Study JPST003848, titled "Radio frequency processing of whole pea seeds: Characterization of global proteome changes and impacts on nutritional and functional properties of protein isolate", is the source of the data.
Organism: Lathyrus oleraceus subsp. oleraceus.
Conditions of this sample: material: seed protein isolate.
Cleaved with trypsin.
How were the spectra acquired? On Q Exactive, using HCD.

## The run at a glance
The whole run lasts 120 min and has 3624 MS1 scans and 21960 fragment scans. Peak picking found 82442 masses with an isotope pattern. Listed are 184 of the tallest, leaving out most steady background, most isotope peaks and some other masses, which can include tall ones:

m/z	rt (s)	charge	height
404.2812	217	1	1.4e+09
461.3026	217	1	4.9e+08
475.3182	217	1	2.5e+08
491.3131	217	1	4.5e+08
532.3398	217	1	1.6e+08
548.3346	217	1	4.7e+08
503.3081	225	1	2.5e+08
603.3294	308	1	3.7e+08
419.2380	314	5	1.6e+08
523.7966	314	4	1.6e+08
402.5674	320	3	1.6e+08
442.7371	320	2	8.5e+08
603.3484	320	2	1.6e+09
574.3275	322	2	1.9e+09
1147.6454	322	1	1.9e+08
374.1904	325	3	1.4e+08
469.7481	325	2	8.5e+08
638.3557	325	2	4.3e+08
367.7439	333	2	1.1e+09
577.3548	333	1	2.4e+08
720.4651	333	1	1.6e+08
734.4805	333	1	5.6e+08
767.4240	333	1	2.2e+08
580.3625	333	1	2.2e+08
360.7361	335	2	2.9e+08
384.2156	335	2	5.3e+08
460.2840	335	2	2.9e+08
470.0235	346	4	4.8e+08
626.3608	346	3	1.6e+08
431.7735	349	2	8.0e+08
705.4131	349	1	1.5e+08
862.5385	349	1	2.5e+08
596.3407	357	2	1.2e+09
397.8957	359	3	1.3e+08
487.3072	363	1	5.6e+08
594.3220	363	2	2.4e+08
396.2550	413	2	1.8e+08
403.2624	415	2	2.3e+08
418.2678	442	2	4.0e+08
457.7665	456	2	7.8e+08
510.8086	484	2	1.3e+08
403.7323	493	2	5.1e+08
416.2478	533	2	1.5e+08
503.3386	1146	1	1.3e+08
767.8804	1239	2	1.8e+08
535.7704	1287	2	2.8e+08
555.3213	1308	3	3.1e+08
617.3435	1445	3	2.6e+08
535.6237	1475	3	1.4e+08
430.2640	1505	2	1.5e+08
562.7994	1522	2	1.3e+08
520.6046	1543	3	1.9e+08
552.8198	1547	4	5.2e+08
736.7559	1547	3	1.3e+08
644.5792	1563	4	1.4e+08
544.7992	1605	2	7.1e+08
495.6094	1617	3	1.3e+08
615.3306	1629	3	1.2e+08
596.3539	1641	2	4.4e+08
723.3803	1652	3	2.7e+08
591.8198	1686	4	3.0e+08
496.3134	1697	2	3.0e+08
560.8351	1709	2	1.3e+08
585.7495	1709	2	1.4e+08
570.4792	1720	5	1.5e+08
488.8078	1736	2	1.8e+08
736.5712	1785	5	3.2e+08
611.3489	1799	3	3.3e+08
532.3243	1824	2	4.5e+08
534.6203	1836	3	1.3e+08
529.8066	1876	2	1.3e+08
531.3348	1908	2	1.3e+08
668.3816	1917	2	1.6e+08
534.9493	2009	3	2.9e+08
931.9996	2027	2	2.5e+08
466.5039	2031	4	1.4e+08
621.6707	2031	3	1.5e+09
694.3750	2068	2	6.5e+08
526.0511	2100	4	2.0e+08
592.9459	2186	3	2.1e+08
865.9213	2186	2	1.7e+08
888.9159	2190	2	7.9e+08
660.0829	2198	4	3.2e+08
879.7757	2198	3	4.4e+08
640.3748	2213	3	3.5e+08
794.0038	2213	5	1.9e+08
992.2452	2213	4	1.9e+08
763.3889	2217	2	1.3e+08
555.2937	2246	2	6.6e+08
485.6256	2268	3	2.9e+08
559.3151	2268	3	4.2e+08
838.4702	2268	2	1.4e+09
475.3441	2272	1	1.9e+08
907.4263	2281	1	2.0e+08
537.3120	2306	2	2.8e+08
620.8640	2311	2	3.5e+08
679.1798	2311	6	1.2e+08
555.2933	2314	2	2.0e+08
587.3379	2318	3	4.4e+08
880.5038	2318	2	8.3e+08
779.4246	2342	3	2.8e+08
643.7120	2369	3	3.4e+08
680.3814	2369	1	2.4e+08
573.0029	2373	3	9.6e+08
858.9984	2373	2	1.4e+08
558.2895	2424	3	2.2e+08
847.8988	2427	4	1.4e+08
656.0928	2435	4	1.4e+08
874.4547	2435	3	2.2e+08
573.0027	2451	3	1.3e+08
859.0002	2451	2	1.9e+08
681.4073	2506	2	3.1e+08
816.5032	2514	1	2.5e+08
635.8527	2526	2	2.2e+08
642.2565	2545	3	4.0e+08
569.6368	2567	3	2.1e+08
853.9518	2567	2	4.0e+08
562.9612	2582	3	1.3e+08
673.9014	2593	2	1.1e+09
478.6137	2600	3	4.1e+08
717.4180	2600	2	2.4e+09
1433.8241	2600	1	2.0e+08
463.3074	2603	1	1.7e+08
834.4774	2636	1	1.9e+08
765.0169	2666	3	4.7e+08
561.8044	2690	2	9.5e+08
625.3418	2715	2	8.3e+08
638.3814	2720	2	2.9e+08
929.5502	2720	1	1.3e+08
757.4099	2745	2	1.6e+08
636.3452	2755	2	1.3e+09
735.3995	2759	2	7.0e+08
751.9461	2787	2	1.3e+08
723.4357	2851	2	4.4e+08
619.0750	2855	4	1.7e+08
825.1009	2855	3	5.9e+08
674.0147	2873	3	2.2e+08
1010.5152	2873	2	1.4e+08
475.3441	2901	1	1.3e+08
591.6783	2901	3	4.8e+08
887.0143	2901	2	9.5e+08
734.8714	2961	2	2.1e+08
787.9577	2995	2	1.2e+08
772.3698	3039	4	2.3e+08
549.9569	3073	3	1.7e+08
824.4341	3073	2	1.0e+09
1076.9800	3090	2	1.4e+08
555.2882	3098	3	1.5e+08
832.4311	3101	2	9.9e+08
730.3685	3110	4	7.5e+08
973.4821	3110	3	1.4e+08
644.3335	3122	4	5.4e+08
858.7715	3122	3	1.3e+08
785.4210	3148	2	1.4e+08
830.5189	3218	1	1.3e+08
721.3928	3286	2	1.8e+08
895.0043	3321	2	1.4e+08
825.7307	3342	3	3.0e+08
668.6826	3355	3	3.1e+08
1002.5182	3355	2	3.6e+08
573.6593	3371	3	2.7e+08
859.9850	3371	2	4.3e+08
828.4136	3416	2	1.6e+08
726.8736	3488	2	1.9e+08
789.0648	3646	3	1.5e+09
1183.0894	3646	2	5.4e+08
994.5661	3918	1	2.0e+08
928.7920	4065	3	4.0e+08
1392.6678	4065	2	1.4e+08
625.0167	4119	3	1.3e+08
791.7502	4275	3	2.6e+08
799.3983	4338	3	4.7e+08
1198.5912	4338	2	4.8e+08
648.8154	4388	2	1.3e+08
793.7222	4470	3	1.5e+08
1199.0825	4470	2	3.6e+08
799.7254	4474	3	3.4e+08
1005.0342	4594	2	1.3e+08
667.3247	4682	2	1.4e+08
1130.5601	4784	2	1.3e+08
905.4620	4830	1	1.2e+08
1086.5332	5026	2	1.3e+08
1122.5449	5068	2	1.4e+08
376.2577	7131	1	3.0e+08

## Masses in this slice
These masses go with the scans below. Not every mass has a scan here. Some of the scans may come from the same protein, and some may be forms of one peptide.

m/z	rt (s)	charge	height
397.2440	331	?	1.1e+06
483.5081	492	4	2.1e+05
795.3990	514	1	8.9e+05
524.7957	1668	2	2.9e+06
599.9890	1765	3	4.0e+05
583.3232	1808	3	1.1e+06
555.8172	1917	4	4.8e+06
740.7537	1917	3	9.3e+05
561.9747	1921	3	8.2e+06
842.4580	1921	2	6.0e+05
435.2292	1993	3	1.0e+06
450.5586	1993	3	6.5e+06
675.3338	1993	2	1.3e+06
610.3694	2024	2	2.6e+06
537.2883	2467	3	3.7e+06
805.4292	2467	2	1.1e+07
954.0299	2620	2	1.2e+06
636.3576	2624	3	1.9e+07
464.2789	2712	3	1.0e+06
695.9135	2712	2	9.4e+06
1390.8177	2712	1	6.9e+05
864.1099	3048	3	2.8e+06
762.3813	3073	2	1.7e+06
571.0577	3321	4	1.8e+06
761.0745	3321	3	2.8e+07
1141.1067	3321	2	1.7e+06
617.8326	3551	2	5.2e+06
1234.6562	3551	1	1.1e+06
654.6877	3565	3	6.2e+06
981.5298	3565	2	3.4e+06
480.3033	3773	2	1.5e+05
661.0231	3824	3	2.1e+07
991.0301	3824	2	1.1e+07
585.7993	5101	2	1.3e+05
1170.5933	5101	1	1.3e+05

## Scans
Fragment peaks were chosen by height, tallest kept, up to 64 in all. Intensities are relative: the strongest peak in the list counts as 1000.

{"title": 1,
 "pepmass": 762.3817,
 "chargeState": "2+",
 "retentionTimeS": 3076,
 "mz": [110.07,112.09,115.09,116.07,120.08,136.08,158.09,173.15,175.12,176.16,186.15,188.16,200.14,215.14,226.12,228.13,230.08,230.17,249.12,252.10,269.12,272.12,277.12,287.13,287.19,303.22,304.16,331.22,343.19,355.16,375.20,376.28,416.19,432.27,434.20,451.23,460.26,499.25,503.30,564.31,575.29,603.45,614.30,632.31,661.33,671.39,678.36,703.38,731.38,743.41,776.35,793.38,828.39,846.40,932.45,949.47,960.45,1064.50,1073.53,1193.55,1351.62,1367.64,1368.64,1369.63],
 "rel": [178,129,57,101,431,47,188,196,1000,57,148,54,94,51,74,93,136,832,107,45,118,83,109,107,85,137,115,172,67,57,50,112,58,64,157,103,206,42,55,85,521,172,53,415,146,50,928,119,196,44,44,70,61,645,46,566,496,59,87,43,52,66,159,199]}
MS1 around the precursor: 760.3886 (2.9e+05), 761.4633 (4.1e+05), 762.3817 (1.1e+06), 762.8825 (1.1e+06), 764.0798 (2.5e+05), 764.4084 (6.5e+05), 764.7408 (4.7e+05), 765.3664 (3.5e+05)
What it could be:
1. [TMT6plex]-TEDGVDNLFER: confident
Interpreted peaks:
- imm. R-NH3, 112.09
- imm. F, 120.08
- y1-NH3, 158.09
- y1, 175.12
- internal NL-CO, 200.14
- internal NL, 228.13
- internal DN, 230.08
- intact tag, 230.17
- internal FE-CO, 249.12
- internal DGV, 272.12
- internal FE, 277.12
- y2-NH3, 287.13
- a1, 303.22
- y2, 304.16
- b1, 331.22
- internal NLF, 375.20
- a2, 432.27
- y3-NH3, 434.20
- y3, 451.23
- b2, 460.26
- y4, 564.31
- b3, 575.29
- b4-H2O, 614.30
- b4, 632.31
- y5-NH3, 661.33
- y5, 678.36
- a5, 703.38
- b5, 731.38
- y6-NH3, 776.35
- y6, 793.38
- b6-H2O, 828.39
- b6, 846.40
- y8-NH3, 932.45
- y8, 949.47
- b7, 960.45
- y9, 1064.50
- b8, 1073.53
- y10, 1193.55

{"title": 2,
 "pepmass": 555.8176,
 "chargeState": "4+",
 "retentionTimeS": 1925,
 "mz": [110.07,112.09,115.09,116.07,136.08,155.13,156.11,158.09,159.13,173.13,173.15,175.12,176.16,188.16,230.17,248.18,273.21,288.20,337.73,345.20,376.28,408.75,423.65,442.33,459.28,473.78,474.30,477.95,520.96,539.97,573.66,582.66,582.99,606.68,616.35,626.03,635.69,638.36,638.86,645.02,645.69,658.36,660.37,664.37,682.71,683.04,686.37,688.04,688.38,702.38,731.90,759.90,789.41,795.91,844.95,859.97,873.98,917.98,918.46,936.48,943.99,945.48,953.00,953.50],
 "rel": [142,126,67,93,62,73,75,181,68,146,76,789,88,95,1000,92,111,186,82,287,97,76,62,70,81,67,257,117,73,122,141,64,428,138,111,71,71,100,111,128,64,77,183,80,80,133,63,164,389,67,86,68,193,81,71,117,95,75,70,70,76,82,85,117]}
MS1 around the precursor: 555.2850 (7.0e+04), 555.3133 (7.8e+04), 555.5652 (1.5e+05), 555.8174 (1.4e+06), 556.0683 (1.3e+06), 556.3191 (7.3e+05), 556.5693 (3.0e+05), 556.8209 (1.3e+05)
What it could be:
1. [TMT6plex]-DK[TMT6plex]NEK[TMT6plex]EEGEVSIR: confident
Interpreted peaks:
- imm. R-NH3, 112.09
- y1-NH3, 158.09
- y1, 175.12
- intact tag, 230.17
- y2, 288.20
- b1, 345.20
- b3(2+), 408.75
- y4, 474.30
- b6(3+), 477.95
- b7(3+), 520.96
- b8(3+), 539.97
- b9(3+), 582.99
- internal EK[TMT6plex]E, 616.35
- y12(3+), 626.03
- y9(2+), 638.36
- y9(2+) isotope, 638.86
- b11(3+), 645.02
- y6, 660.37
- y11(2+), 759.90
- y7, 789.41
- b9(2+), 873.98
- y8, 918.46

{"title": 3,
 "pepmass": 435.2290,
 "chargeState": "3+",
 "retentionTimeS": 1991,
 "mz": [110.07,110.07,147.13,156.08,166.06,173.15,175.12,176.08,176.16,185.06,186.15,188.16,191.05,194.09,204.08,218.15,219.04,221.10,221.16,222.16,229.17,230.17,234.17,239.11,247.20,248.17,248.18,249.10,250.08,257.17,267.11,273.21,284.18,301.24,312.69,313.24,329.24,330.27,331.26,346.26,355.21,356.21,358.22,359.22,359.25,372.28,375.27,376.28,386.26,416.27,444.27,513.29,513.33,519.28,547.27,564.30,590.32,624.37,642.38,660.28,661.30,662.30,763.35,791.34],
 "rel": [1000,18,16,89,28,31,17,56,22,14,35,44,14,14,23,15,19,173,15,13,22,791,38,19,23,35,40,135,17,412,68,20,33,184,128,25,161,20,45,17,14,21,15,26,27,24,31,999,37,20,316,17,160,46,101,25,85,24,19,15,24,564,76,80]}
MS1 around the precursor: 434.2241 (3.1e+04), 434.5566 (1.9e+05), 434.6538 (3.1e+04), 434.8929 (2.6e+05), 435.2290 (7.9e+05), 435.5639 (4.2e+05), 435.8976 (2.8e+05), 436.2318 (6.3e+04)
What it could be:
1. [+229.1629]-VDCDEHK[+229.1629]: leaning
Interpreted peaks:
- imm. H, 110.07
- internal DC-CO, 191.05
- internal DC, 219.04
- intact tag, 230.17
- internal EH-CO, 239.11
- internal EH-H2O, 249.10
- y2(2+), 257.17
- internal EH, 267.11
- a1, 301.24
- y3-H2O(2+), 312.69
- b1, 329.24
- y1-NH3, 359.25
- y1, 376.28
- a2, 416.27
- b2, 444.27
- y2, 513.33
- a3, 519.28
- b3, 547.27
- y3-H2O, 624.37
- y3, 642.38
- b4, 662.30
- a5, 763.35
- b5, 791.34

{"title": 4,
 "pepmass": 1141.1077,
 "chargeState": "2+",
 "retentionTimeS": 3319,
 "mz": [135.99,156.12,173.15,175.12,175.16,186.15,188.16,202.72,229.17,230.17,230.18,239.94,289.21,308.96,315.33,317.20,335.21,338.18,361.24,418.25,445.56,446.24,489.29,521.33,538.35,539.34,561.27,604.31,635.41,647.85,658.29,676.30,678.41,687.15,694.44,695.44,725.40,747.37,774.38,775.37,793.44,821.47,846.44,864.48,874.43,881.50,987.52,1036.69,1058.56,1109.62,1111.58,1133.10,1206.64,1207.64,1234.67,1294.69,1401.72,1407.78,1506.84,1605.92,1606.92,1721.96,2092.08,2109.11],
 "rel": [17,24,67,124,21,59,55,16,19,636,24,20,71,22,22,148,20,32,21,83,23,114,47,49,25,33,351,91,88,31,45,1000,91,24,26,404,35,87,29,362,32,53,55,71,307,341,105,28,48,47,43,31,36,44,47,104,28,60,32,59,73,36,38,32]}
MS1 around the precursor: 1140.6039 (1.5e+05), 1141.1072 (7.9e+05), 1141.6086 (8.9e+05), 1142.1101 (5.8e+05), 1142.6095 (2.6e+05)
What it could be:
1. [TMT6plex]-SEDDVVIANLDADK[TMT6plex]YR: confident
Interpreted peaks:
- y1, 175.12
- intact tag, 230.17
- a1, 289.21
- b1, 317.20
- y2, 338.18
- a2, 418.25
- b2, 446.24
- internal K[TMT6plex]Y, 521.33
- b3, 561.27
- y9(2+), 647.85
- b4-H2O, 658.29
- b4, 676.30
- y3-NH3, 678.41
- y3, 695.44
- a5, 747.37
- b5, 775.37
- y4-NH3, 793.44
- a6, 846.44
- y5-NH3, 864.48
- b6, 874.43
- y5, 881.50
- b7, 987.52
- b8, 1058.56
- y7, 1109.62
- y8-NH3, 1206.64
- y8-NH3 isotope, 1207.64
- y9, 1294.69
- y10, 1407.78
- y11, 1506.84
- y12, 1605.92
- y12 isotope, 1606.92

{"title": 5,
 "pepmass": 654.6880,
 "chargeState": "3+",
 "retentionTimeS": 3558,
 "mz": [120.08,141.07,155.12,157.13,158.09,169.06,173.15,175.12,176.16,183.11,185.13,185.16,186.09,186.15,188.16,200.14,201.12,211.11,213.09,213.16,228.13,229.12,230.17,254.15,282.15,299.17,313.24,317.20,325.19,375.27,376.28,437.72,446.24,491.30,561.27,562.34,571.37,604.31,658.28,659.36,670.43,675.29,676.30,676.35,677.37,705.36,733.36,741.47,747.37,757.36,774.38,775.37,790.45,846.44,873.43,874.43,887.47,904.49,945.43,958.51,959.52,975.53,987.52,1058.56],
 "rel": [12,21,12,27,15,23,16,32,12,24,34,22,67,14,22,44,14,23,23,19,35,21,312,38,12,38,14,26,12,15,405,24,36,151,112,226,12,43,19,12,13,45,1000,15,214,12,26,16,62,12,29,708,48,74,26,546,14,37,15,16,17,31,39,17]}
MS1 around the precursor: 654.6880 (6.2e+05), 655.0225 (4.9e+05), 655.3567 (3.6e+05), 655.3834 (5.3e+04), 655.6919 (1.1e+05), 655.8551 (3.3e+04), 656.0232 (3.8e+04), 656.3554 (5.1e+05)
Against scan 4, the neutral mass is about 319.16 Da lighter. Recurring here: that scan's b1, b2, b3, b4, b5, b6, b7 and b8. Shifted by that mass: that scan's y3 to 376.28 (y1 here), y5 to 562.34 (y3 here), y7 to 790.45 (y5 here), y9 to 975.53 (y7 here).
What it could be:
1. [TMT6plex]-SEDDVVIANLDADK[TMT6plex]: confident
Interpreted peaks:
- internal IA-CO, 157.13
- internal AN-CO, 158.09
- internal IA, 185.13
- internal VI-CO, 185.16
- internal AN, 186.09
- internal NL-CO, 200.14
- internal LD-CO, 201.12
- internal VI, 213.16
- internal NL, 228.13
- internal LD, 229.12
- intact tag, 230.17
- internal IAN, 299.17
- b1, 317.20
- y1, 376.28
- b2, 446.24
- y2, 491.30
- b3, 561.27
- y3, 562.34
- b4-H2O, 658.28
- y4-H2O, 659.36
- b4, 676.30
- y4, 677.37
- a5, 747.37
- b5-H2O, 757.36
- b5, 775.37
- y5, 790.45
- a6, 846.44
- b6, 874.43
- y6-NH3, 887.47
- y6, 904.49
- y7-NH3, 958.51
- a7, 959.52
- y7, 975.53
- b7, 987.52
- b8, 1058.56

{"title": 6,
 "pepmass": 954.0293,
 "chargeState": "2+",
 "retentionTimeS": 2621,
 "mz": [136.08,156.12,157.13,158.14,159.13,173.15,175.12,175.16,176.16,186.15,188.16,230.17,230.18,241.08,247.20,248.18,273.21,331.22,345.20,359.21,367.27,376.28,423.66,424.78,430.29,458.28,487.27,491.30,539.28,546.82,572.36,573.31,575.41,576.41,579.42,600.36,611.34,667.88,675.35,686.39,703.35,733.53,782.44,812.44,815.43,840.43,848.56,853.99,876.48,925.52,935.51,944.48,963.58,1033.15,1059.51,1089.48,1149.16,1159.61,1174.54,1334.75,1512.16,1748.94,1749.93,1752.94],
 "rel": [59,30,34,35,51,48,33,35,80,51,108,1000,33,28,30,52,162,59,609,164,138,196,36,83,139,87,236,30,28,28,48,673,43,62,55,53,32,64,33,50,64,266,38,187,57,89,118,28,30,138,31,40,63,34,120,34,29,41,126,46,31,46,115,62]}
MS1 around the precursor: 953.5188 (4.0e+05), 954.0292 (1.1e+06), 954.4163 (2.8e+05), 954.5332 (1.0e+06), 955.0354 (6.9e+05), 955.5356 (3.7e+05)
What it could be:
1. [TMT6plex]-DIDIEEDDK[TMT6plex]K[TMT6plex]: confident
Interpreted peaks:
- intact tag, 230.17
- b1, 345.20
- y1, 376.28
- a2, 430.29
- b2, 458.28
- y5(2+), 546.82
- b3, 573.31
- y6(2+), 611.34
- y7(2+), 667.88
- b4, 686.39
- y2, 733.53
- b5, 815.43
- y3, 848.56
- b6, 944.48
- y4, 963.58
- b7, 1059.51
- b8, 1174.54
- y7, 1334.75

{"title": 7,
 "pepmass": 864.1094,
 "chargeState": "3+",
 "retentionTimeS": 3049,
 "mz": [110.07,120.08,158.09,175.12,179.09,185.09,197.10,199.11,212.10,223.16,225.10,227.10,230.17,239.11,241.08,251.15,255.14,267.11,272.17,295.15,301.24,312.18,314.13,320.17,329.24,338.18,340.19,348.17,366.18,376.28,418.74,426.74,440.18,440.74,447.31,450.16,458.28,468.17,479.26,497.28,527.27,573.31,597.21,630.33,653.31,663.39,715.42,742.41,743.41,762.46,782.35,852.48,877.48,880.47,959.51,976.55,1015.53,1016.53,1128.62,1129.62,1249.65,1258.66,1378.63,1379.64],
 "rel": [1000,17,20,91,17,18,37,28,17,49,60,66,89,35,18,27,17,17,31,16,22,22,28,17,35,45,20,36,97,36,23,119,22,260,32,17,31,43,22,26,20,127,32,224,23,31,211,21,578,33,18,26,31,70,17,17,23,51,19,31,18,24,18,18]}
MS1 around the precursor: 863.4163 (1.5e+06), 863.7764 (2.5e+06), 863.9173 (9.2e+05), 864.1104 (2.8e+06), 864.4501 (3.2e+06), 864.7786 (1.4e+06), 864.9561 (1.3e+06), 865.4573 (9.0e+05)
What it could be:
1. [TMT6plex]-LDLARERGAFTPNSTGNQNSGR: doubtful
Interpreted peaks:
- imm. F, 120.08
- y1-NH3, 158.09
- y1, 175.12
- intact tag, 230.17
- b2, 458.28
- b17(2+), 1015.53
- y13, 1379.64

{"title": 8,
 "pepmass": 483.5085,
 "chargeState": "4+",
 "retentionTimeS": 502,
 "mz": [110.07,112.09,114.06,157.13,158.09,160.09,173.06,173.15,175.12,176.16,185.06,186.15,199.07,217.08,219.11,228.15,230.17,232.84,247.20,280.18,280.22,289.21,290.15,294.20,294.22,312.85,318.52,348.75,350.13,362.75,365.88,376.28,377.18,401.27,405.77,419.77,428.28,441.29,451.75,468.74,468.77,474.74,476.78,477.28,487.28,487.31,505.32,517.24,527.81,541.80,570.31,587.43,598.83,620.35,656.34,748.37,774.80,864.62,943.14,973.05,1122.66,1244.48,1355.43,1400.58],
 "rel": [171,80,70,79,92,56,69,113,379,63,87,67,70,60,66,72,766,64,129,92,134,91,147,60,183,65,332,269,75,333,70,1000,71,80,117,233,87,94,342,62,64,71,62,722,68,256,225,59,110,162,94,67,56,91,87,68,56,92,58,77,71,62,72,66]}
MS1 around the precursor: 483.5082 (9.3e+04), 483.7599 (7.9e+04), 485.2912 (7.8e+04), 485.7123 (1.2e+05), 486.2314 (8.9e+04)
What it could be:
1. [TMT6plex]-K[TMT6plex]HNDEGGDDEK[TMT6plex]: confident
Interpreted peaks:
- imm. H, 110.07
- internal GD, 173.06
- intact tag, 230.17
- b3(3+), 280.18
- b1(2+), 294.22
- b4(3+), 318.52
- b2(2+), 362.75
- y1, 376.28
- b3(2+), 419.77
- b4-NH3(2+), 468.77
- b4(2+), 477.28
- y2-H2O, 487.31
- y2, 505.32
- b5(2+), 541.80
- b6(2+), 570.31
- b1, 587.43
- b7(2+), 598.83
- y3, 620.35
- b8(2+), 656.34

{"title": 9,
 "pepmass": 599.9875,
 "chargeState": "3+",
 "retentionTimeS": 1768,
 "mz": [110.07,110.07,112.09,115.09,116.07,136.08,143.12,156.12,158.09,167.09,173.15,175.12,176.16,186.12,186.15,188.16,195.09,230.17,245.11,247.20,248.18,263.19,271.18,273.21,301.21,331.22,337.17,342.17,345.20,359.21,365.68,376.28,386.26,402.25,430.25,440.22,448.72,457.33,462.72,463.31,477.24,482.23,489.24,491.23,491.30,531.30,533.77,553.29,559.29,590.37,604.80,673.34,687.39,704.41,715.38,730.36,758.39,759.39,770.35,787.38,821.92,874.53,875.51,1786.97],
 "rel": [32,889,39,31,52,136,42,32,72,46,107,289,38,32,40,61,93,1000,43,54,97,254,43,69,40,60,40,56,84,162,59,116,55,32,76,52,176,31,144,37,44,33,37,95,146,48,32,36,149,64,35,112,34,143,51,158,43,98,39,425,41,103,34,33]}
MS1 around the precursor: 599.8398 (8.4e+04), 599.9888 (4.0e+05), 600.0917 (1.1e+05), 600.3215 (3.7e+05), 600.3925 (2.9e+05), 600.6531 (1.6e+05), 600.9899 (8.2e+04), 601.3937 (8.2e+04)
What it could be:
1. [TMT6plex]-EAENGGHGINVK[TMT6plex]D: confident
Interpreted peaks:
- imm. H, 110.07
- internal GH-CO, 167.09
- internal GH, 195.09
- intact tag, 230.17
- a1, 331.22
- b1, 359.21
- a2, 402.25
- b2, 430.25
- internal VK[TMT6plex], 457.33
- b7(2+), 462.72
- b8-H2O(2+), 482.23
- b8(2+), 491.23
- y2, 491.30
- a3, 531.30
- b3, 559.29
- y3, 590.37
- b10(2+), 604.80
- b4, 673.34
- y4-NH3, 687.39
- y4, 704.41
- b5, 730.36
- a6, 759.39
- b6-NH3, 770.35
- b6, 787.38
- y6, 874.53

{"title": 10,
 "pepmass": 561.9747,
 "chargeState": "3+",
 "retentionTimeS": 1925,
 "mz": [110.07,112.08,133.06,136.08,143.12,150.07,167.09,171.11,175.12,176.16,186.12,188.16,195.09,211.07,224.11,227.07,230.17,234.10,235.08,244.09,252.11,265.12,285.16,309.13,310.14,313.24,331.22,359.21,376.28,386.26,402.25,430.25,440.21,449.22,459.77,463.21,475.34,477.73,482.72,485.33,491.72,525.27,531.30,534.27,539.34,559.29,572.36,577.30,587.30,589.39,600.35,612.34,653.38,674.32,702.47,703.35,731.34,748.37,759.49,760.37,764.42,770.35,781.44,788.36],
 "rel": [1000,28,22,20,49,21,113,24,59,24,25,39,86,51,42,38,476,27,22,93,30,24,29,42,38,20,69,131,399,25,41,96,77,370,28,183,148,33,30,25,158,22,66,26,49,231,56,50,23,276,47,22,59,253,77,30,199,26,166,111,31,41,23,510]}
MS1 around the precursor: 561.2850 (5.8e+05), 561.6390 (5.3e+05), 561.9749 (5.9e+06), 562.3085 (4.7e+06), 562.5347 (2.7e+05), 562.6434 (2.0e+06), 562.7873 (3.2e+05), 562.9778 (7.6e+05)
Relative to scan 9, this peptide measures about 114.04 Da lighter. Shared peaks include scan 9's b1, b2 and b3.
What it could be:
1. [TMT6plex]-EAEN[Deamidated]GGHGINVK[TMT6plex]: confident
Interpreted peaks:
- imm. H, 110.07
- internal GI-CO, 143.12
- internal GH-CO, 167.09
- internal GI, 171.11
- internal GH, 195.09
- intact tag, 230.17
- internal GGH, 252.11
- internal GIN, 285.16
- internal GGHG, 309.13
- a1, 331.22
- b1, 359.21
- y1, 376.28
- a2, 402.25
- b2, 430.25
- b7(2+), 463.21
- y2, 475.34
- b8-H2O(2+), 482.72
- b8(2+), 491.72
- a3, 531.30
- b3, 559.29
- y3-NH3, 572.36
- y3, 589.39
- b4, 674.32
- y4, 702.47
- a5, 703.35
- b5, 731.34
- y5, 759.49
- a6, 760.37
- b6-H2O, 770.35
- b6, 788.36

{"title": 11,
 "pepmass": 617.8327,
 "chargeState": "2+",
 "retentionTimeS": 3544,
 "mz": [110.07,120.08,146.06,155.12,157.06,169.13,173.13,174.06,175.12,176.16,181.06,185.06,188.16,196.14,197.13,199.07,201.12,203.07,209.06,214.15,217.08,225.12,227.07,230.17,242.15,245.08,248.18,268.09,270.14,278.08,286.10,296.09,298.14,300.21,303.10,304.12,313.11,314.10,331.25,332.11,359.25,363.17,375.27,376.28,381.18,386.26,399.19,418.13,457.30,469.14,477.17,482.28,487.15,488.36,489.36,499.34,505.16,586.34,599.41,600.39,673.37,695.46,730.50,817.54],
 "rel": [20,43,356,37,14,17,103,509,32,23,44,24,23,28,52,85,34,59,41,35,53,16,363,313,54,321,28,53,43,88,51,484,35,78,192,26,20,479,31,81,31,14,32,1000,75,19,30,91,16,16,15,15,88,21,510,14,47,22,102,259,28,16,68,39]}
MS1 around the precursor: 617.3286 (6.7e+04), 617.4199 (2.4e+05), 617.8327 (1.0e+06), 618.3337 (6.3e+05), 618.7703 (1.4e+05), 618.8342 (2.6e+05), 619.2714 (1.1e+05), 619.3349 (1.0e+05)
What it could be:
1. [Acetyl]-MEDSIQIK[TMT6plex]: confident
Interpreted peaks:
- a1, 146.06
- internal SI-CO, 173.13
- b1, 174.06
- internal DS-H2O, 185.06
- internal SI, 201.12
- internal DS, 203.07
- internal IQ-CO, 214.15
- internal ED-CO, 217.08
- internal ED-H2O, 227.07
- intact tag, 230.17
- internal IQ, 242.15
- internal ED, 245.08
- b2, 303.10
- internal EDS-H2O, 314.10
- internal EDS, 332.11
- y1-NH3, 359.25
- y1, 376.28
- b3, 418.13
- a4, 477.17
- b4-H2O, 487.15
- y2, 489.36
- b4, 505.16
- y3-H2O, 599.41
- y3-NH3, 600.39
- y4, 730.50
- y5, 817.54

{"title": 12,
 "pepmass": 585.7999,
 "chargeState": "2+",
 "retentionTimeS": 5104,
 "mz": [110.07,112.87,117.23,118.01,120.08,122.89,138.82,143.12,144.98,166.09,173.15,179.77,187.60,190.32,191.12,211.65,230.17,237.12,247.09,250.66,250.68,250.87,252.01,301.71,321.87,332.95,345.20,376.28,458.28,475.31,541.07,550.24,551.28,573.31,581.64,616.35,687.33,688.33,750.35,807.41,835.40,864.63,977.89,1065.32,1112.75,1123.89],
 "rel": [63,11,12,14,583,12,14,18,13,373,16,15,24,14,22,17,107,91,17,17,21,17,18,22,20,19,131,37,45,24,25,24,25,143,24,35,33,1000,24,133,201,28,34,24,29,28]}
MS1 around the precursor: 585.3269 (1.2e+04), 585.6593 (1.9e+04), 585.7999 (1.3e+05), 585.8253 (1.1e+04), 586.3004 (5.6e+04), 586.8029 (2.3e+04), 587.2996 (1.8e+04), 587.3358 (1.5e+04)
What it could be:
1. [TMT6plex]-DLDDFVAF: confident
Interpreted peaks:
- imm. F, 120.08
- y1, 166.09
- intact tag, 230.17
- y2, 237.12
- b1, 345.20
- b2, 458.28
- b3, 573.31
- b4, 688.33
- a5, 807.41
- b5, 835.40

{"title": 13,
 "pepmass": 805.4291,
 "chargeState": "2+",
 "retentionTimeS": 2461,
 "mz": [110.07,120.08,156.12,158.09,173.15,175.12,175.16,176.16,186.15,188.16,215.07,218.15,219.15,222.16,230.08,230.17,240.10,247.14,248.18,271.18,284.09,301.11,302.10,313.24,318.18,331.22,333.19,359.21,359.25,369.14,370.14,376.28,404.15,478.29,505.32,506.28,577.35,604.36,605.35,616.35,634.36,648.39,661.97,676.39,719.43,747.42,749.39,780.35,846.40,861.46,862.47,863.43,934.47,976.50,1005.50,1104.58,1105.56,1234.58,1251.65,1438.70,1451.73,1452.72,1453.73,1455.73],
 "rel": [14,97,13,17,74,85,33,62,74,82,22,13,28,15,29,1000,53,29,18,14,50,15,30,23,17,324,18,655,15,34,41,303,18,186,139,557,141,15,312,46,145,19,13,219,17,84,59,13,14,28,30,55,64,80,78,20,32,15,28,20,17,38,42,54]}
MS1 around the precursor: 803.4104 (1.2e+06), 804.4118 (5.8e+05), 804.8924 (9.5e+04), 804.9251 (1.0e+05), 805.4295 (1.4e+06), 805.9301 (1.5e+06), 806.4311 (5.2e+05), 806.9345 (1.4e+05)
What it could be:
1. [TMT6plex]-EFVAANDEEK[TMT6plex]: confident
Interpreted peaks:
- imm. F, 120.08
- internal FV-CO, 219.15
- internal ND, 230.08
- intact tag, 230.17
- internal FV, 247.14
- internal AND, 301.11
- internal FVA, 318.18
- a1, 331.22
- b1, 359.21
- y1-NH3, 359.25
- y1, 376.28
- a2, 478.29
- y2, 505.32
- b2, 506.28
- a3, 577.35
- b3, 605.35
- y3-H2O, 616.35
- y3, 634.36
- a4, 648.39
- b4, 676.39
- a5, 719.43
- b5, 747.42
- y4, 749.39
- y5-NH3, 846.40
- b6, 861.46
- b6 isotope, 862.47
- y5, 863.43
- y6, 934.47
- b7, 976.50
- y7, 1005.50
- y8, 1104.58
- b9, 1234.58
- y9, 1251.65

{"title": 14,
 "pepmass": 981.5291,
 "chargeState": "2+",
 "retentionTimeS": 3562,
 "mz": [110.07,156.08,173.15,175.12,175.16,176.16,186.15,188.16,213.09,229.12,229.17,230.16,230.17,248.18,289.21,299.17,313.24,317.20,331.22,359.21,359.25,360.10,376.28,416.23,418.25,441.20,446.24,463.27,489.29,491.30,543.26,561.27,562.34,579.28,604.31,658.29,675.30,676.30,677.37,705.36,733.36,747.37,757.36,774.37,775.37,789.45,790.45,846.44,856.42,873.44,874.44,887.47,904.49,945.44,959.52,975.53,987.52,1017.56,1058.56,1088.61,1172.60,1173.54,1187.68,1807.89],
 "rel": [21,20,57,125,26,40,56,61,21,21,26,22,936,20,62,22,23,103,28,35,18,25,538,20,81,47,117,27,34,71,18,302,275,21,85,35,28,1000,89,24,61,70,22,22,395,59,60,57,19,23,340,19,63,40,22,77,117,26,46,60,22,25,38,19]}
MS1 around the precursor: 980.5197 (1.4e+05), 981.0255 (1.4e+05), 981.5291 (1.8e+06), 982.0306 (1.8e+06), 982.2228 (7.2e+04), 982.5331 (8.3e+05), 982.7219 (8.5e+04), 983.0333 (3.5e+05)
The same neutral mass as scan 5, at another charge and at about the same time. The peaks in common include that scan's b8, y1, y2, y3, y4, y5, y6 and y7.
What it could be:
1. [TMT6plex]-SEDDVVIANLDADK[TMT6plex]: confident
Interpreted peaks:
- internal LD, 229.12
- intact tag, 230.17
- a1, 289.21
- internal IAN, 299.17
- b1, 317.20
- y1-NH3, 359.25
- internal EDD, 360.10
- y1, 376.28
- a2, 418.25
- b2, 446.24
- y2, 491.30
- b3-H2O, 543.26
- b3, 561.27
- y3, 562.34
- b4-H2O, 658.29
- b4, 676.30
- y4, 677.37
- a5, 747.37
- b5-H2O, 757.36
- b5, 775.37
- y5, 790.45
- a6, 846.44
- b6-H2O, 856.42
- b6, 874.44
- y6-NH3, 887.47
- y6, 904.49
- a7, 959.52
- y7, 975.53
- b7, 987.52
- b8, 1058.56
- y8, 1088.61
- b9, 1172.60
- y9, 1187.68

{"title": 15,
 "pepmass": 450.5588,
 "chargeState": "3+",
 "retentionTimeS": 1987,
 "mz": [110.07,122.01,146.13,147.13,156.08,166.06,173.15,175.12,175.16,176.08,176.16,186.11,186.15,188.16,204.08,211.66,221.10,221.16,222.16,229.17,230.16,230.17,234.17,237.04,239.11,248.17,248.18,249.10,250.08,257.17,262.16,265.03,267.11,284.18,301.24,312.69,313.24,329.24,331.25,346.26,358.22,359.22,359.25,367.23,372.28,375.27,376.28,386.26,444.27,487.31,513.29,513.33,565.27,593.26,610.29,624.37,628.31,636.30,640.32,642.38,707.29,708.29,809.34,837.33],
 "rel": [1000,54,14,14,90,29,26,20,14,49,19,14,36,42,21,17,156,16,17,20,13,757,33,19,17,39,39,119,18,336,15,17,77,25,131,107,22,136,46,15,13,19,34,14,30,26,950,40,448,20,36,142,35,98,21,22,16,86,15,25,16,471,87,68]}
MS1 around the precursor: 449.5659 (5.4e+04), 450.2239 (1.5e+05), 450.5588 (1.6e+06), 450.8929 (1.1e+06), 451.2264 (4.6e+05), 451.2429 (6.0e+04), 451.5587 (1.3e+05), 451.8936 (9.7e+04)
What it could be:
1. [+229.1629]-VDC[+45.9877]DEHK[+229.1629]: fairly confident
Interpreted peaks:
- imm. H, 110.07
- intact tag, 230.17
- internal DC[+45.9877]-CO, 237.04
- internal EH-CO, 239.11
- internal EH-H2O, 249.10
- y2(2+), 257.17
- internal DC[+45.9877], 265.03
- internal EH, 267.11
- a1, 301.24
- y3-H2O(2+), 312.69
- b1, 329.24
- y1-NH3, 359.25
- y1, 376.28
- b2, 444.27
- y2, 513.33
- a3, 565.27
- b3, 593.26
- y3-H2O, 624.37
- y3, 642.38
- b4, 708.29
- a5, 809.34
- b5, 837.33

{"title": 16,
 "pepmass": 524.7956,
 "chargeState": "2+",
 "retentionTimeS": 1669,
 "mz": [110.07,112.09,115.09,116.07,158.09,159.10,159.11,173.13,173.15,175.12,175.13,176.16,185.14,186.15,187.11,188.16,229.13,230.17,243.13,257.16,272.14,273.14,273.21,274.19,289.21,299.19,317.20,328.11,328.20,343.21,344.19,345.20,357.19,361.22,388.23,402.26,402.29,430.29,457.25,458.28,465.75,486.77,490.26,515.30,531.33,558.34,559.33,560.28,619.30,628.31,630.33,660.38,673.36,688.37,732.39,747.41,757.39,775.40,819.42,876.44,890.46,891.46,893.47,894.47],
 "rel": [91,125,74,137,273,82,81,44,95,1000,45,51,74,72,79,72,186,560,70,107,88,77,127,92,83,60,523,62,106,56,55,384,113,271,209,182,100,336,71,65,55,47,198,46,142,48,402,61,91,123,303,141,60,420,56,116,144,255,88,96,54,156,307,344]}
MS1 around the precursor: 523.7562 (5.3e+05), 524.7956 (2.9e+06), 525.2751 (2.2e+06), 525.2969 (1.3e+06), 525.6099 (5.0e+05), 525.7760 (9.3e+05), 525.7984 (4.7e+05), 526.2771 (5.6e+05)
What it could be:
1. [TMT6plex]-SIEESVR: confident
Interpreted peaks:
- imm. R-NH3, 112.09
- y1-NH3, 158.09
- internal SV-CO, 159.11
- y1, 175.12
- internal SV, 187.11
- intact tag, 230.17
- internal IE, 243.13
- y2-NH3, 257.16
- y2, 274.19
- a1, 289.21
- b1, 317.20
- y3-H2O, 343.21
- y3-NH3, 344.19
- y3, 361.22
- a2, 402.29
- b2, 430.29
- y4, 490.26
- a3, 531.33
- b3, 559.33
- y5, 619.30
- a4, 660.38
- b4, 688.37
- y6, 732.39
- a5, 747.41
- b5-H2O, 757.39
- b5, 775.40

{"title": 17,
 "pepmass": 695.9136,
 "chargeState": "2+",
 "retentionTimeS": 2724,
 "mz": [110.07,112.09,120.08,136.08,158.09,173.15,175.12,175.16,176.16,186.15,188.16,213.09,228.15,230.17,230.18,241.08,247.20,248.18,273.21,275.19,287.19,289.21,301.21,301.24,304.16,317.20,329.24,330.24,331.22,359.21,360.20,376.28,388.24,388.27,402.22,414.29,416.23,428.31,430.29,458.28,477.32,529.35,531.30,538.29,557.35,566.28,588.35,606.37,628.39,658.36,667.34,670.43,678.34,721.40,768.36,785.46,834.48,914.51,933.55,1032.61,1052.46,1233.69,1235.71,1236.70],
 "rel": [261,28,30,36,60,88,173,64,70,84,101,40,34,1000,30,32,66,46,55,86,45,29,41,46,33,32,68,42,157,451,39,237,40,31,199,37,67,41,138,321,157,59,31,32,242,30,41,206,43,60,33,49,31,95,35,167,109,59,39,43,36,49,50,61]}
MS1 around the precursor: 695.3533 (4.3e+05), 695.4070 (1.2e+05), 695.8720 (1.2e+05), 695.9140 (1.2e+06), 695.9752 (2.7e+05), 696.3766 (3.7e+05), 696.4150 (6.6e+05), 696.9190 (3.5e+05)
What it could be:
1. [TMT6plex]-EVVLDETK[TMT6plex]: confident
Interpreted peaks:
- intact tag, 230.17
- a1, 331.22
- b1, 359.21
- y1, 376.28
- a2, 430.29
- b2, 458.28
- y2, 477.32
- a3, 529.35
- b3, 557.35
- y3-H2O, 588.35
- y3, 606.37
- b4, 670.43
- y4, 721.40
- b5, 785.46
- y5, 834.48
- b6, 914.51
- y6, 933.55
- y7, 1032.61

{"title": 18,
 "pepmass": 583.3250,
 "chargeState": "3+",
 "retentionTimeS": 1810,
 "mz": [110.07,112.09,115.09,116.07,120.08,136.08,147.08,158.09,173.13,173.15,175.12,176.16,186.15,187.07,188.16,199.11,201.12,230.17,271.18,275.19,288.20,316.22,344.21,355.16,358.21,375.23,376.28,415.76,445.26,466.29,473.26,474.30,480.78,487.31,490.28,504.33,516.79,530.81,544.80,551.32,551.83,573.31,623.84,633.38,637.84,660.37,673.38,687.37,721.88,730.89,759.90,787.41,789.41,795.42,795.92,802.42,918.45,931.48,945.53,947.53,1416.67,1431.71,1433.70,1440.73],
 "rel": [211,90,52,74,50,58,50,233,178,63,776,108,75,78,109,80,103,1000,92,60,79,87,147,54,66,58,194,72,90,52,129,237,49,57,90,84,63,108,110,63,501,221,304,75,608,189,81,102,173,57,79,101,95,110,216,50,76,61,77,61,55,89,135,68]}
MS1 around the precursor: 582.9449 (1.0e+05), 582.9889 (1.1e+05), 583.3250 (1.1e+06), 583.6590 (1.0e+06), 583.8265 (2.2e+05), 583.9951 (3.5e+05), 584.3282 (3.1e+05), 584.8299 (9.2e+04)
Against scan 2, this peptide measures about 472.29 Da lighter. Recurring here: that scan's y1, y2, y4, y6, y7 and y8. Shifted by that mass, divided by the ion's charge: scan 2's b9(2+) to 637.84 (b7(2+) here).
What it could be:
1. [TMT6plex]-NEK[TMT6plex]EEGEVSIR: confident
Interpreted peaks:
- imm. R-NH3, 112.09
- y1-NH3, 158.09
- internal SI-CO, 173.13
- y1, 175.12
- internal EG, 187.07
- internal SI, 201.12
- intact tag, 230.17
- y2-NH3, 271.18
- y2, 288.20
- a1, 316.22
- b1, 344.21
- y3-NH3, 358.21
- y3, 375.23
- b3(2+), 415.76
- a2, 445.26
- b2, 473.26
- y4, 474.30
- internal EK[TMT6plex], 487.31
- b5(2+), 544.80
- b6(2+), 573.31
- b7(2+), 637.84
- y6, 660.37
- internal K[TMT6plex]EEG, 673.38
- b8(2+), 687.37
- b9-H2O(2+), 721.88
- b9(2+), 730.89
- y7, 789.41
- y8, 918.45

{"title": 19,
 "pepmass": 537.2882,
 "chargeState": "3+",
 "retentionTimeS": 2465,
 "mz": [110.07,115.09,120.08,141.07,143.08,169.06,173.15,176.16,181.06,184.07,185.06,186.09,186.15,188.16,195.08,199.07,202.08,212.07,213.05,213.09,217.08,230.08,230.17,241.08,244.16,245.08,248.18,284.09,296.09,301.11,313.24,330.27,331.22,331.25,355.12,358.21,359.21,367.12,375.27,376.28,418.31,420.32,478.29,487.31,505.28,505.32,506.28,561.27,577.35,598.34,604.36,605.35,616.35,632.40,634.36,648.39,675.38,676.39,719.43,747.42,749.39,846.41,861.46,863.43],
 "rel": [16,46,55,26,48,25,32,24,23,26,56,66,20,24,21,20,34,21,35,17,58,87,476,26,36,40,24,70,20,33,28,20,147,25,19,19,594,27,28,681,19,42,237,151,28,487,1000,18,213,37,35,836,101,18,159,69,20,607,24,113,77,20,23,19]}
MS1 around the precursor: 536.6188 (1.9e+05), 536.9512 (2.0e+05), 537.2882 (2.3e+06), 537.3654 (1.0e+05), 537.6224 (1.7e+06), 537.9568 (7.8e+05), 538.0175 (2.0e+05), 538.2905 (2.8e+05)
The same neutral mass as scan 13, at another charge and at about the same time. The peaks in common include that scan's b4, b5, b6, y1, y2, y3, y4 and y5.
What it could be:
1. [TMT6plex]-EFVAANDEEK[TMT6plex]: confident
Interpreted peaks:
- internal AA-CO, 115.09
- imm. F, 120.08
- internal AA, 143.08
- internal AN, 186.09
- internal ND-CO, 202.08
- internal DE-CO, 217.08
- internal ND, 230.08
- intact tag, 230.17
- y2-H2O(2+), 244.16
- internal DE, 245.08
- internal AND, 301.11
- a1, 331.22
- b1, 359.21
- y1, 376.28
- a2, 478.29
- y2-H2O, 487.31
- y2, 505.32
- b2, 506.28
- a3, 577.35
- b3, 605.35
- y3-H2O, 616.35
- y3, 634.36
- a4, 648.39
- b4, 676.39
- a5, 719.43
- b5, 747.42
- y4, 749.39
- y5-NH3, 846.41
- b6, 861.46
- y5, 863.43

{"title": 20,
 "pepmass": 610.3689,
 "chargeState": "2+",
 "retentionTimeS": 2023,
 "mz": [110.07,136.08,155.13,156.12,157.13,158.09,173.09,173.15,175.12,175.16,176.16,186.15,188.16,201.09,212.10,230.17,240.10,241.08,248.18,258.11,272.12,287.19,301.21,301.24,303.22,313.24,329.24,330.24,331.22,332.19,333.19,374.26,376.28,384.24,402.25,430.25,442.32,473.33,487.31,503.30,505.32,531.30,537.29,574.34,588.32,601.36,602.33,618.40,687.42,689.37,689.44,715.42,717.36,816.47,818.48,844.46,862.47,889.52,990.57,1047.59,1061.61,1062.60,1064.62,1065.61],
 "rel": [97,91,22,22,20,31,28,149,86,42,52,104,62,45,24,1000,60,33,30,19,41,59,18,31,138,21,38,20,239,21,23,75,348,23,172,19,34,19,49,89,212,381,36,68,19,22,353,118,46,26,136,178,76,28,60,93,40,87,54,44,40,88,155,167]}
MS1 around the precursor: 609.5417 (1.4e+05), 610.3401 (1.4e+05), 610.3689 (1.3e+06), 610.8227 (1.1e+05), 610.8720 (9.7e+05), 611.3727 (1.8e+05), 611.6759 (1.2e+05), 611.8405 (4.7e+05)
What it could be:
1. [TMT6plex]-TAEAIEK[TMT6plex]: confident
Interpreted peaks:
- internal AE-CO, 173.09
- internal AE, 201.09
- intact tag, 230.17
- internal AEA, 272.12
- a1, 303.22
- b1, 331.22
- a2, 374.26
- y1, 376.28
- b2-H2O, 384.24
- b2, 402.25
- y2-H2O, 487.31
- a3, 503.30
- y2, 505.32
- b3, 531.30
- a4, 574.34
- prec-H2O(2+), 601.36
- b4, 602.33
- y3, 618.40
- a5, 687.42
- y4, 689.44
- b5, 715.42
- a6, 816.47
- y5, 818.48
- b6, 844.46
- y6, 889.52

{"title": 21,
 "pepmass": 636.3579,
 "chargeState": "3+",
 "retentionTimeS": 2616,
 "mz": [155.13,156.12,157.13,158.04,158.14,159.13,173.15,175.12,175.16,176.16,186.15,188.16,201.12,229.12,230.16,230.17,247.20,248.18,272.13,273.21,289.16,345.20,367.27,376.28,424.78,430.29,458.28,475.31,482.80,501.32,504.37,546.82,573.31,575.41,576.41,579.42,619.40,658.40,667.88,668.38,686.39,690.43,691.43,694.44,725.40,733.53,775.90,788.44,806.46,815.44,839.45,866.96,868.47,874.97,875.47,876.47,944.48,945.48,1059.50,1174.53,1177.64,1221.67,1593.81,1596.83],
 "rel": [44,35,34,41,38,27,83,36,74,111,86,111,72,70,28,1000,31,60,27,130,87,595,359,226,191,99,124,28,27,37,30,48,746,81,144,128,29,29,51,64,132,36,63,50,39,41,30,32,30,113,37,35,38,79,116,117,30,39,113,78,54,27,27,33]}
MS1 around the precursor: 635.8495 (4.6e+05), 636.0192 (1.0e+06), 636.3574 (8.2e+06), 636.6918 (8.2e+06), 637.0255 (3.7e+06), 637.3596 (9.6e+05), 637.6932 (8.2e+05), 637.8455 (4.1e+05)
The same neutral mass as scan 6, at another charge and at about the same time. Recurring here: scan 6's b5, b6, b7, b8, y1, y2, y5(2+) and y7(2+).
What it could be:
1. [TMT6plex]-DIDIEEDDK[TMT6plex]K[TMT6plex]: confident
Interpreted peaks:
- internal ID-CO, 201.12
- internal ID, 229.12
- intact tag, 230.17
- b1, 345.20
- y2(2+), 367.27
- y1, 376.28
- y3(2+), 424.78
- a2, 430.29
- b2, 458.28
- y5(2+), 546.82
- b3, 573.31
- a4, 658.40
- y7(2+), 667.88
- b4-H2O, 668.38
- b4, 686.39
- y8(2+), 725.40
- y2, 733.53
- b5, 815.44
- b6, 944.48
- b7, 1059.50
- b8, 1174.53
- y6, 1221.67

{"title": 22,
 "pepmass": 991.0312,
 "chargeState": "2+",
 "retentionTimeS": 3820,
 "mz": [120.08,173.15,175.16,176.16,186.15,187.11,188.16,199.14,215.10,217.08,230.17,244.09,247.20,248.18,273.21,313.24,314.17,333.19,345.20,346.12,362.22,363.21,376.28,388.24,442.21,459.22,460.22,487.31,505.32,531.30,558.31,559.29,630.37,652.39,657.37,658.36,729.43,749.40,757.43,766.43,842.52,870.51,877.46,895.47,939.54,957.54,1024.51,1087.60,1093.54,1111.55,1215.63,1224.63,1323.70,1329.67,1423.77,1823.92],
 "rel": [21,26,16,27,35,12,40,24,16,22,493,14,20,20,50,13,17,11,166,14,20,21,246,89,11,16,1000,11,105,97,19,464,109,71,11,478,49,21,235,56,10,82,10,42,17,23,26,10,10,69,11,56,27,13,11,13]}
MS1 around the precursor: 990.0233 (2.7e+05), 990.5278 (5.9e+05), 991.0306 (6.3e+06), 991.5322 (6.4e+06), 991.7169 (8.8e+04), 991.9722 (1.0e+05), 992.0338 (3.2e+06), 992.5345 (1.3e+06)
What it could be:
1. [TMT6plex]-DDVVVLSEENFEK[TMT6plex]: confident
Interpreted peaks:
- imm. F, 120.08
- internal DV-CO, 187.11
- internal VV, 199.14
- internal DV, 215.10
- internal SE, 217.08
- intact tag, 230.17
- internal EN, 244.09
- internal DVV, 314.17
- b1, 345.20
- internal SEE, 346.12
- y1, 376.28
- b2-H2O, 442.21
- b2, 460.22
- y2-H2O, 487.31
- y2, 505.32
- a3, 531.30
- b3, 559.29
- a4, 630.37
- y3, 652.39
- b4, 658.36
- a5, 729.43
- y4-NH3, 749.40
- b5, 757.43
- y4, 766.43
- a6, 842.52
- b6, 870.51
- y5-H2O, 877.46
- y5, 895.47
- b7-H2O, 939.54
- b7, 957.54
- y6, 1024.51
- y7-H2O, 1093.54
- y7, 1111.55
- b9, 1215.63
- y8, 1224.63
- y9, 1323.70
- b10, 1329.67

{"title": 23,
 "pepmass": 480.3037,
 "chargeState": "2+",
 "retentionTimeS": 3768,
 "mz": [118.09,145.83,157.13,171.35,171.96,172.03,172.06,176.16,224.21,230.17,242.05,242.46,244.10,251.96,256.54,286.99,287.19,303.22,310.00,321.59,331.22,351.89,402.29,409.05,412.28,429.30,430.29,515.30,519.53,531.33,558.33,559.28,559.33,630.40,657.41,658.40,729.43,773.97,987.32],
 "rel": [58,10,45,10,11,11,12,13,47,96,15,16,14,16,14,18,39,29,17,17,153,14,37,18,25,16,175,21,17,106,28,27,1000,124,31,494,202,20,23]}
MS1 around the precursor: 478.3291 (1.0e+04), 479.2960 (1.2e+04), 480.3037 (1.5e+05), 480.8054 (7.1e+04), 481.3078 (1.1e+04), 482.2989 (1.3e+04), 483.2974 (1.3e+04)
What it could be:
1. [TMT6plex]-TVEVAIV: confident
Interpreted peaks:
- y1, 118.09
- intact tag, 230.17
- a1, 303.22
- b1, 331.22
- a2, 402.29
- b2-H2O, 412.28
- b2, 430.29
- a3, 531.33
- b3, 559.33
- a4, 630.40
- b4, 658.40
- b5, 729.43

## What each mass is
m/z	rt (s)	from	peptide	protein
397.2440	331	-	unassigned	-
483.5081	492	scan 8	[TMT6plex]-K[TMT6plex]HNDEGGDDEK[TMT6plex]	Uncharacterized protein (A0A9D4XWD7)
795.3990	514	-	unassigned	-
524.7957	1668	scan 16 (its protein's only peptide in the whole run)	[TMT6plex]-SIEESVR	Adenosine kinase (A0A9D5A7P3) (rests on one peptide)
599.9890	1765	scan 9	[TMT6plex]-EAENGGHGINVK[TMT6plex]D	Uncharacterized protein (A0A9D4XWD7)
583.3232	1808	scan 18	[TMT6plex]-NEK[TMT6plex]EEGEVSIR	Uncharacterized protein (A0A9D4XWD7)
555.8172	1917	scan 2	[TMT6plex]-DK[TMT6plex]NEK[TMT6plex]EEGEVSIR	Uncharacterized protein (A0A9D4XWD7)
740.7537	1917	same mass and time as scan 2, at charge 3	[TMT6plex]-DK[TMT6plex]NEK[TMT6plex]EEGEVSIR	Uncharacterized protein (A0A9D4XWD7)
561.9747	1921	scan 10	[TMT6plex]-EAEN[Deamidated]GGHGINVK[TMT6plex]	Uncharacterized protein (A0A9D4XWD7)
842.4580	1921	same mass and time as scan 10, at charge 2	[TMT6plex]-EAEN[Deamidated]GGHGINVK[TMT6plex]	Uncharacterized protein (A0A9D4XWD7)
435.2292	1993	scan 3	[+229.1629]-VDCDEHK[+229.1629] (uncertain)	protein disulfide-isomerase (A0A9D4WBQ9), if the peptide is right
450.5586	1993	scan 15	[+229.1629]-VDC[+45.9877]DEHK[+229.1629]	protein disulfide-isomerase (A0A9D4WBQ9)
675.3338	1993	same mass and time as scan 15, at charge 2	[+229.1629]-VDC[+45.9877]DEHK[+229.1629]	protein disulfide-isomerase (A0A9D4WBQ9)
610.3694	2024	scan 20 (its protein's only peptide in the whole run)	[TMT6plex]-TAEAIEK[TMT6plex]	UDP-glucose 6-dehydrogenase (A0A9D4Y3M5) (rests on one peptide)
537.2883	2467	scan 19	[TMT6plex]-EFVAANDEEK[TMT6plex]	protein disulfide-isomerase (A0A9D4WBQ9)
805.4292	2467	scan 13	[TMT6plex]-EFVAANDEEK[TMT6plex]	protein disulfide-isomerase (A0A9D4WBQ9)
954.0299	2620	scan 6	[TMT6plex]-DIDIEEDDK[TMT6plex]K[TMT6plex]	Uncharacterized protein (A0A9D4XWD7)
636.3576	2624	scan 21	[TMT6plex]-DIDIEEDDK[TMT6plex]K[TMT6plex]	Uncharacterized protein (A0A9D4XWD7)
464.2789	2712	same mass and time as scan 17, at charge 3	[TMT6plex]-EVVLDETK[TMT6plex]	protein disulfide-isomerase (A0A9D4WBQ9)
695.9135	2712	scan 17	[TMT6plex]-EVVLDETK[TMT6plex]	protein disulfide-isomerase (A0A9D4WBQ9)
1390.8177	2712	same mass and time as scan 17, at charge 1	[TMT6plex]-EVVLDETK[TMT6plex]	protein disulfide-isomerase (A0A9D4WBQ9)
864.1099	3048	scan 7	[TMT6plex]-LDLARERGAFTPNSTGNQNSGR (only a guess)	-
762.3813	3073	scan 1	[TMT6plex]-TEDGVDNLFER	Methylenetetrahydrofolate reductase (A0A9D5A4J3)
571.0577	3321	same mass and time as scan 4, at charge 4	[TMT6plex]-SEDDVVIANLDADK[TMT6plex]YR	protein disulfide-isomerase (A0A9D4WBQ9)
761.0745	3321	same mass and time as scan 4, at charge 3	[TMT6plex]-SEDDVVIANLDADK[TMT6plex]YR	protein disulfide-isomerase (A0A9D4WBQ9)
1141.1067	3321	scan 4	[TMT6plex]-SEDDVVIANLDADK[TMT6plex]YR	protein disulfide-isomerase (A0A9D4WBQ9)
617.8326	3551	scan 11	[Acetyl]-MEDSIQIK[TMT6plex]	Uncharacterized protein (A0A9D4XWD7)
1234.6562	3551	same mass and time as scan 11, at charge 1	[Acetyl]-MEDSIQIK[TMT6plex]	Uncharacterized protein (A0A9D4XWD7)
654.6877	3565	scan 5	[TMT6plex]-SEDDVVIANLDADK[TMT6plex]	protein disulfide-isomerase (A0A9D4WBQ9)
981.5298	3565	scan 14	[TMT6plex]-SEDDVVIANLDADK[TMT6plex]	protein disulfide-isomerase (A0A9D4WBQ9)
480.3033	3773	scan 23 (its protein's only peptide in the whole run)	[TMT6plex]-TVEVAIV	SHSP domain-containing protein (A0A9D4XL88) (rests on one peptide)
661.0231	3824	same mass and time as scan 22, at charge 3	[TMT6plex]-DDVVVLSEENFEK[TMT6plex]	protein disulfide-isomerase (A0A9D4WBQ9)
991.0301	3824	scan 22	[TMT6plex]-DDVVVLSEENFEK[TMT6plex]	protein disulfide-isomerase (A0A9D4WBQ9)
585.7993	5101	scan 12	[TMT6plex]-DLDDFVAF	protein disulfide-isomerase (A0A9D4WBQ9)
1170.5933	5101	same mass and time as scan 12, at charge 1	[TMT6plex]-DLDDFVAF	protein disulfide-isomerase (A0A9D4WBQ9)

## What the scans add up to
- Scans 2, 6, 8, 9, 10, 11, 18 and 21: 7 peptides of Uncharacterized protein (KIW84_032973, A0A9D4XWD7). These scans cover residues 1-8, 38-48, 136-158 and 216-228 of its 232 residues.
- Scans 4, 5, 12, 13, 14, 15, 17, 19 and 22: 7 peptides of protein disulfide-isomerase (KIW84_064444, A0A9D4WBQ9). These scans cover residues 27-39, 84-90, 157-164, 194-209, 241-248 and 279-288 of its 362 residues. Scan 3 may belong here too.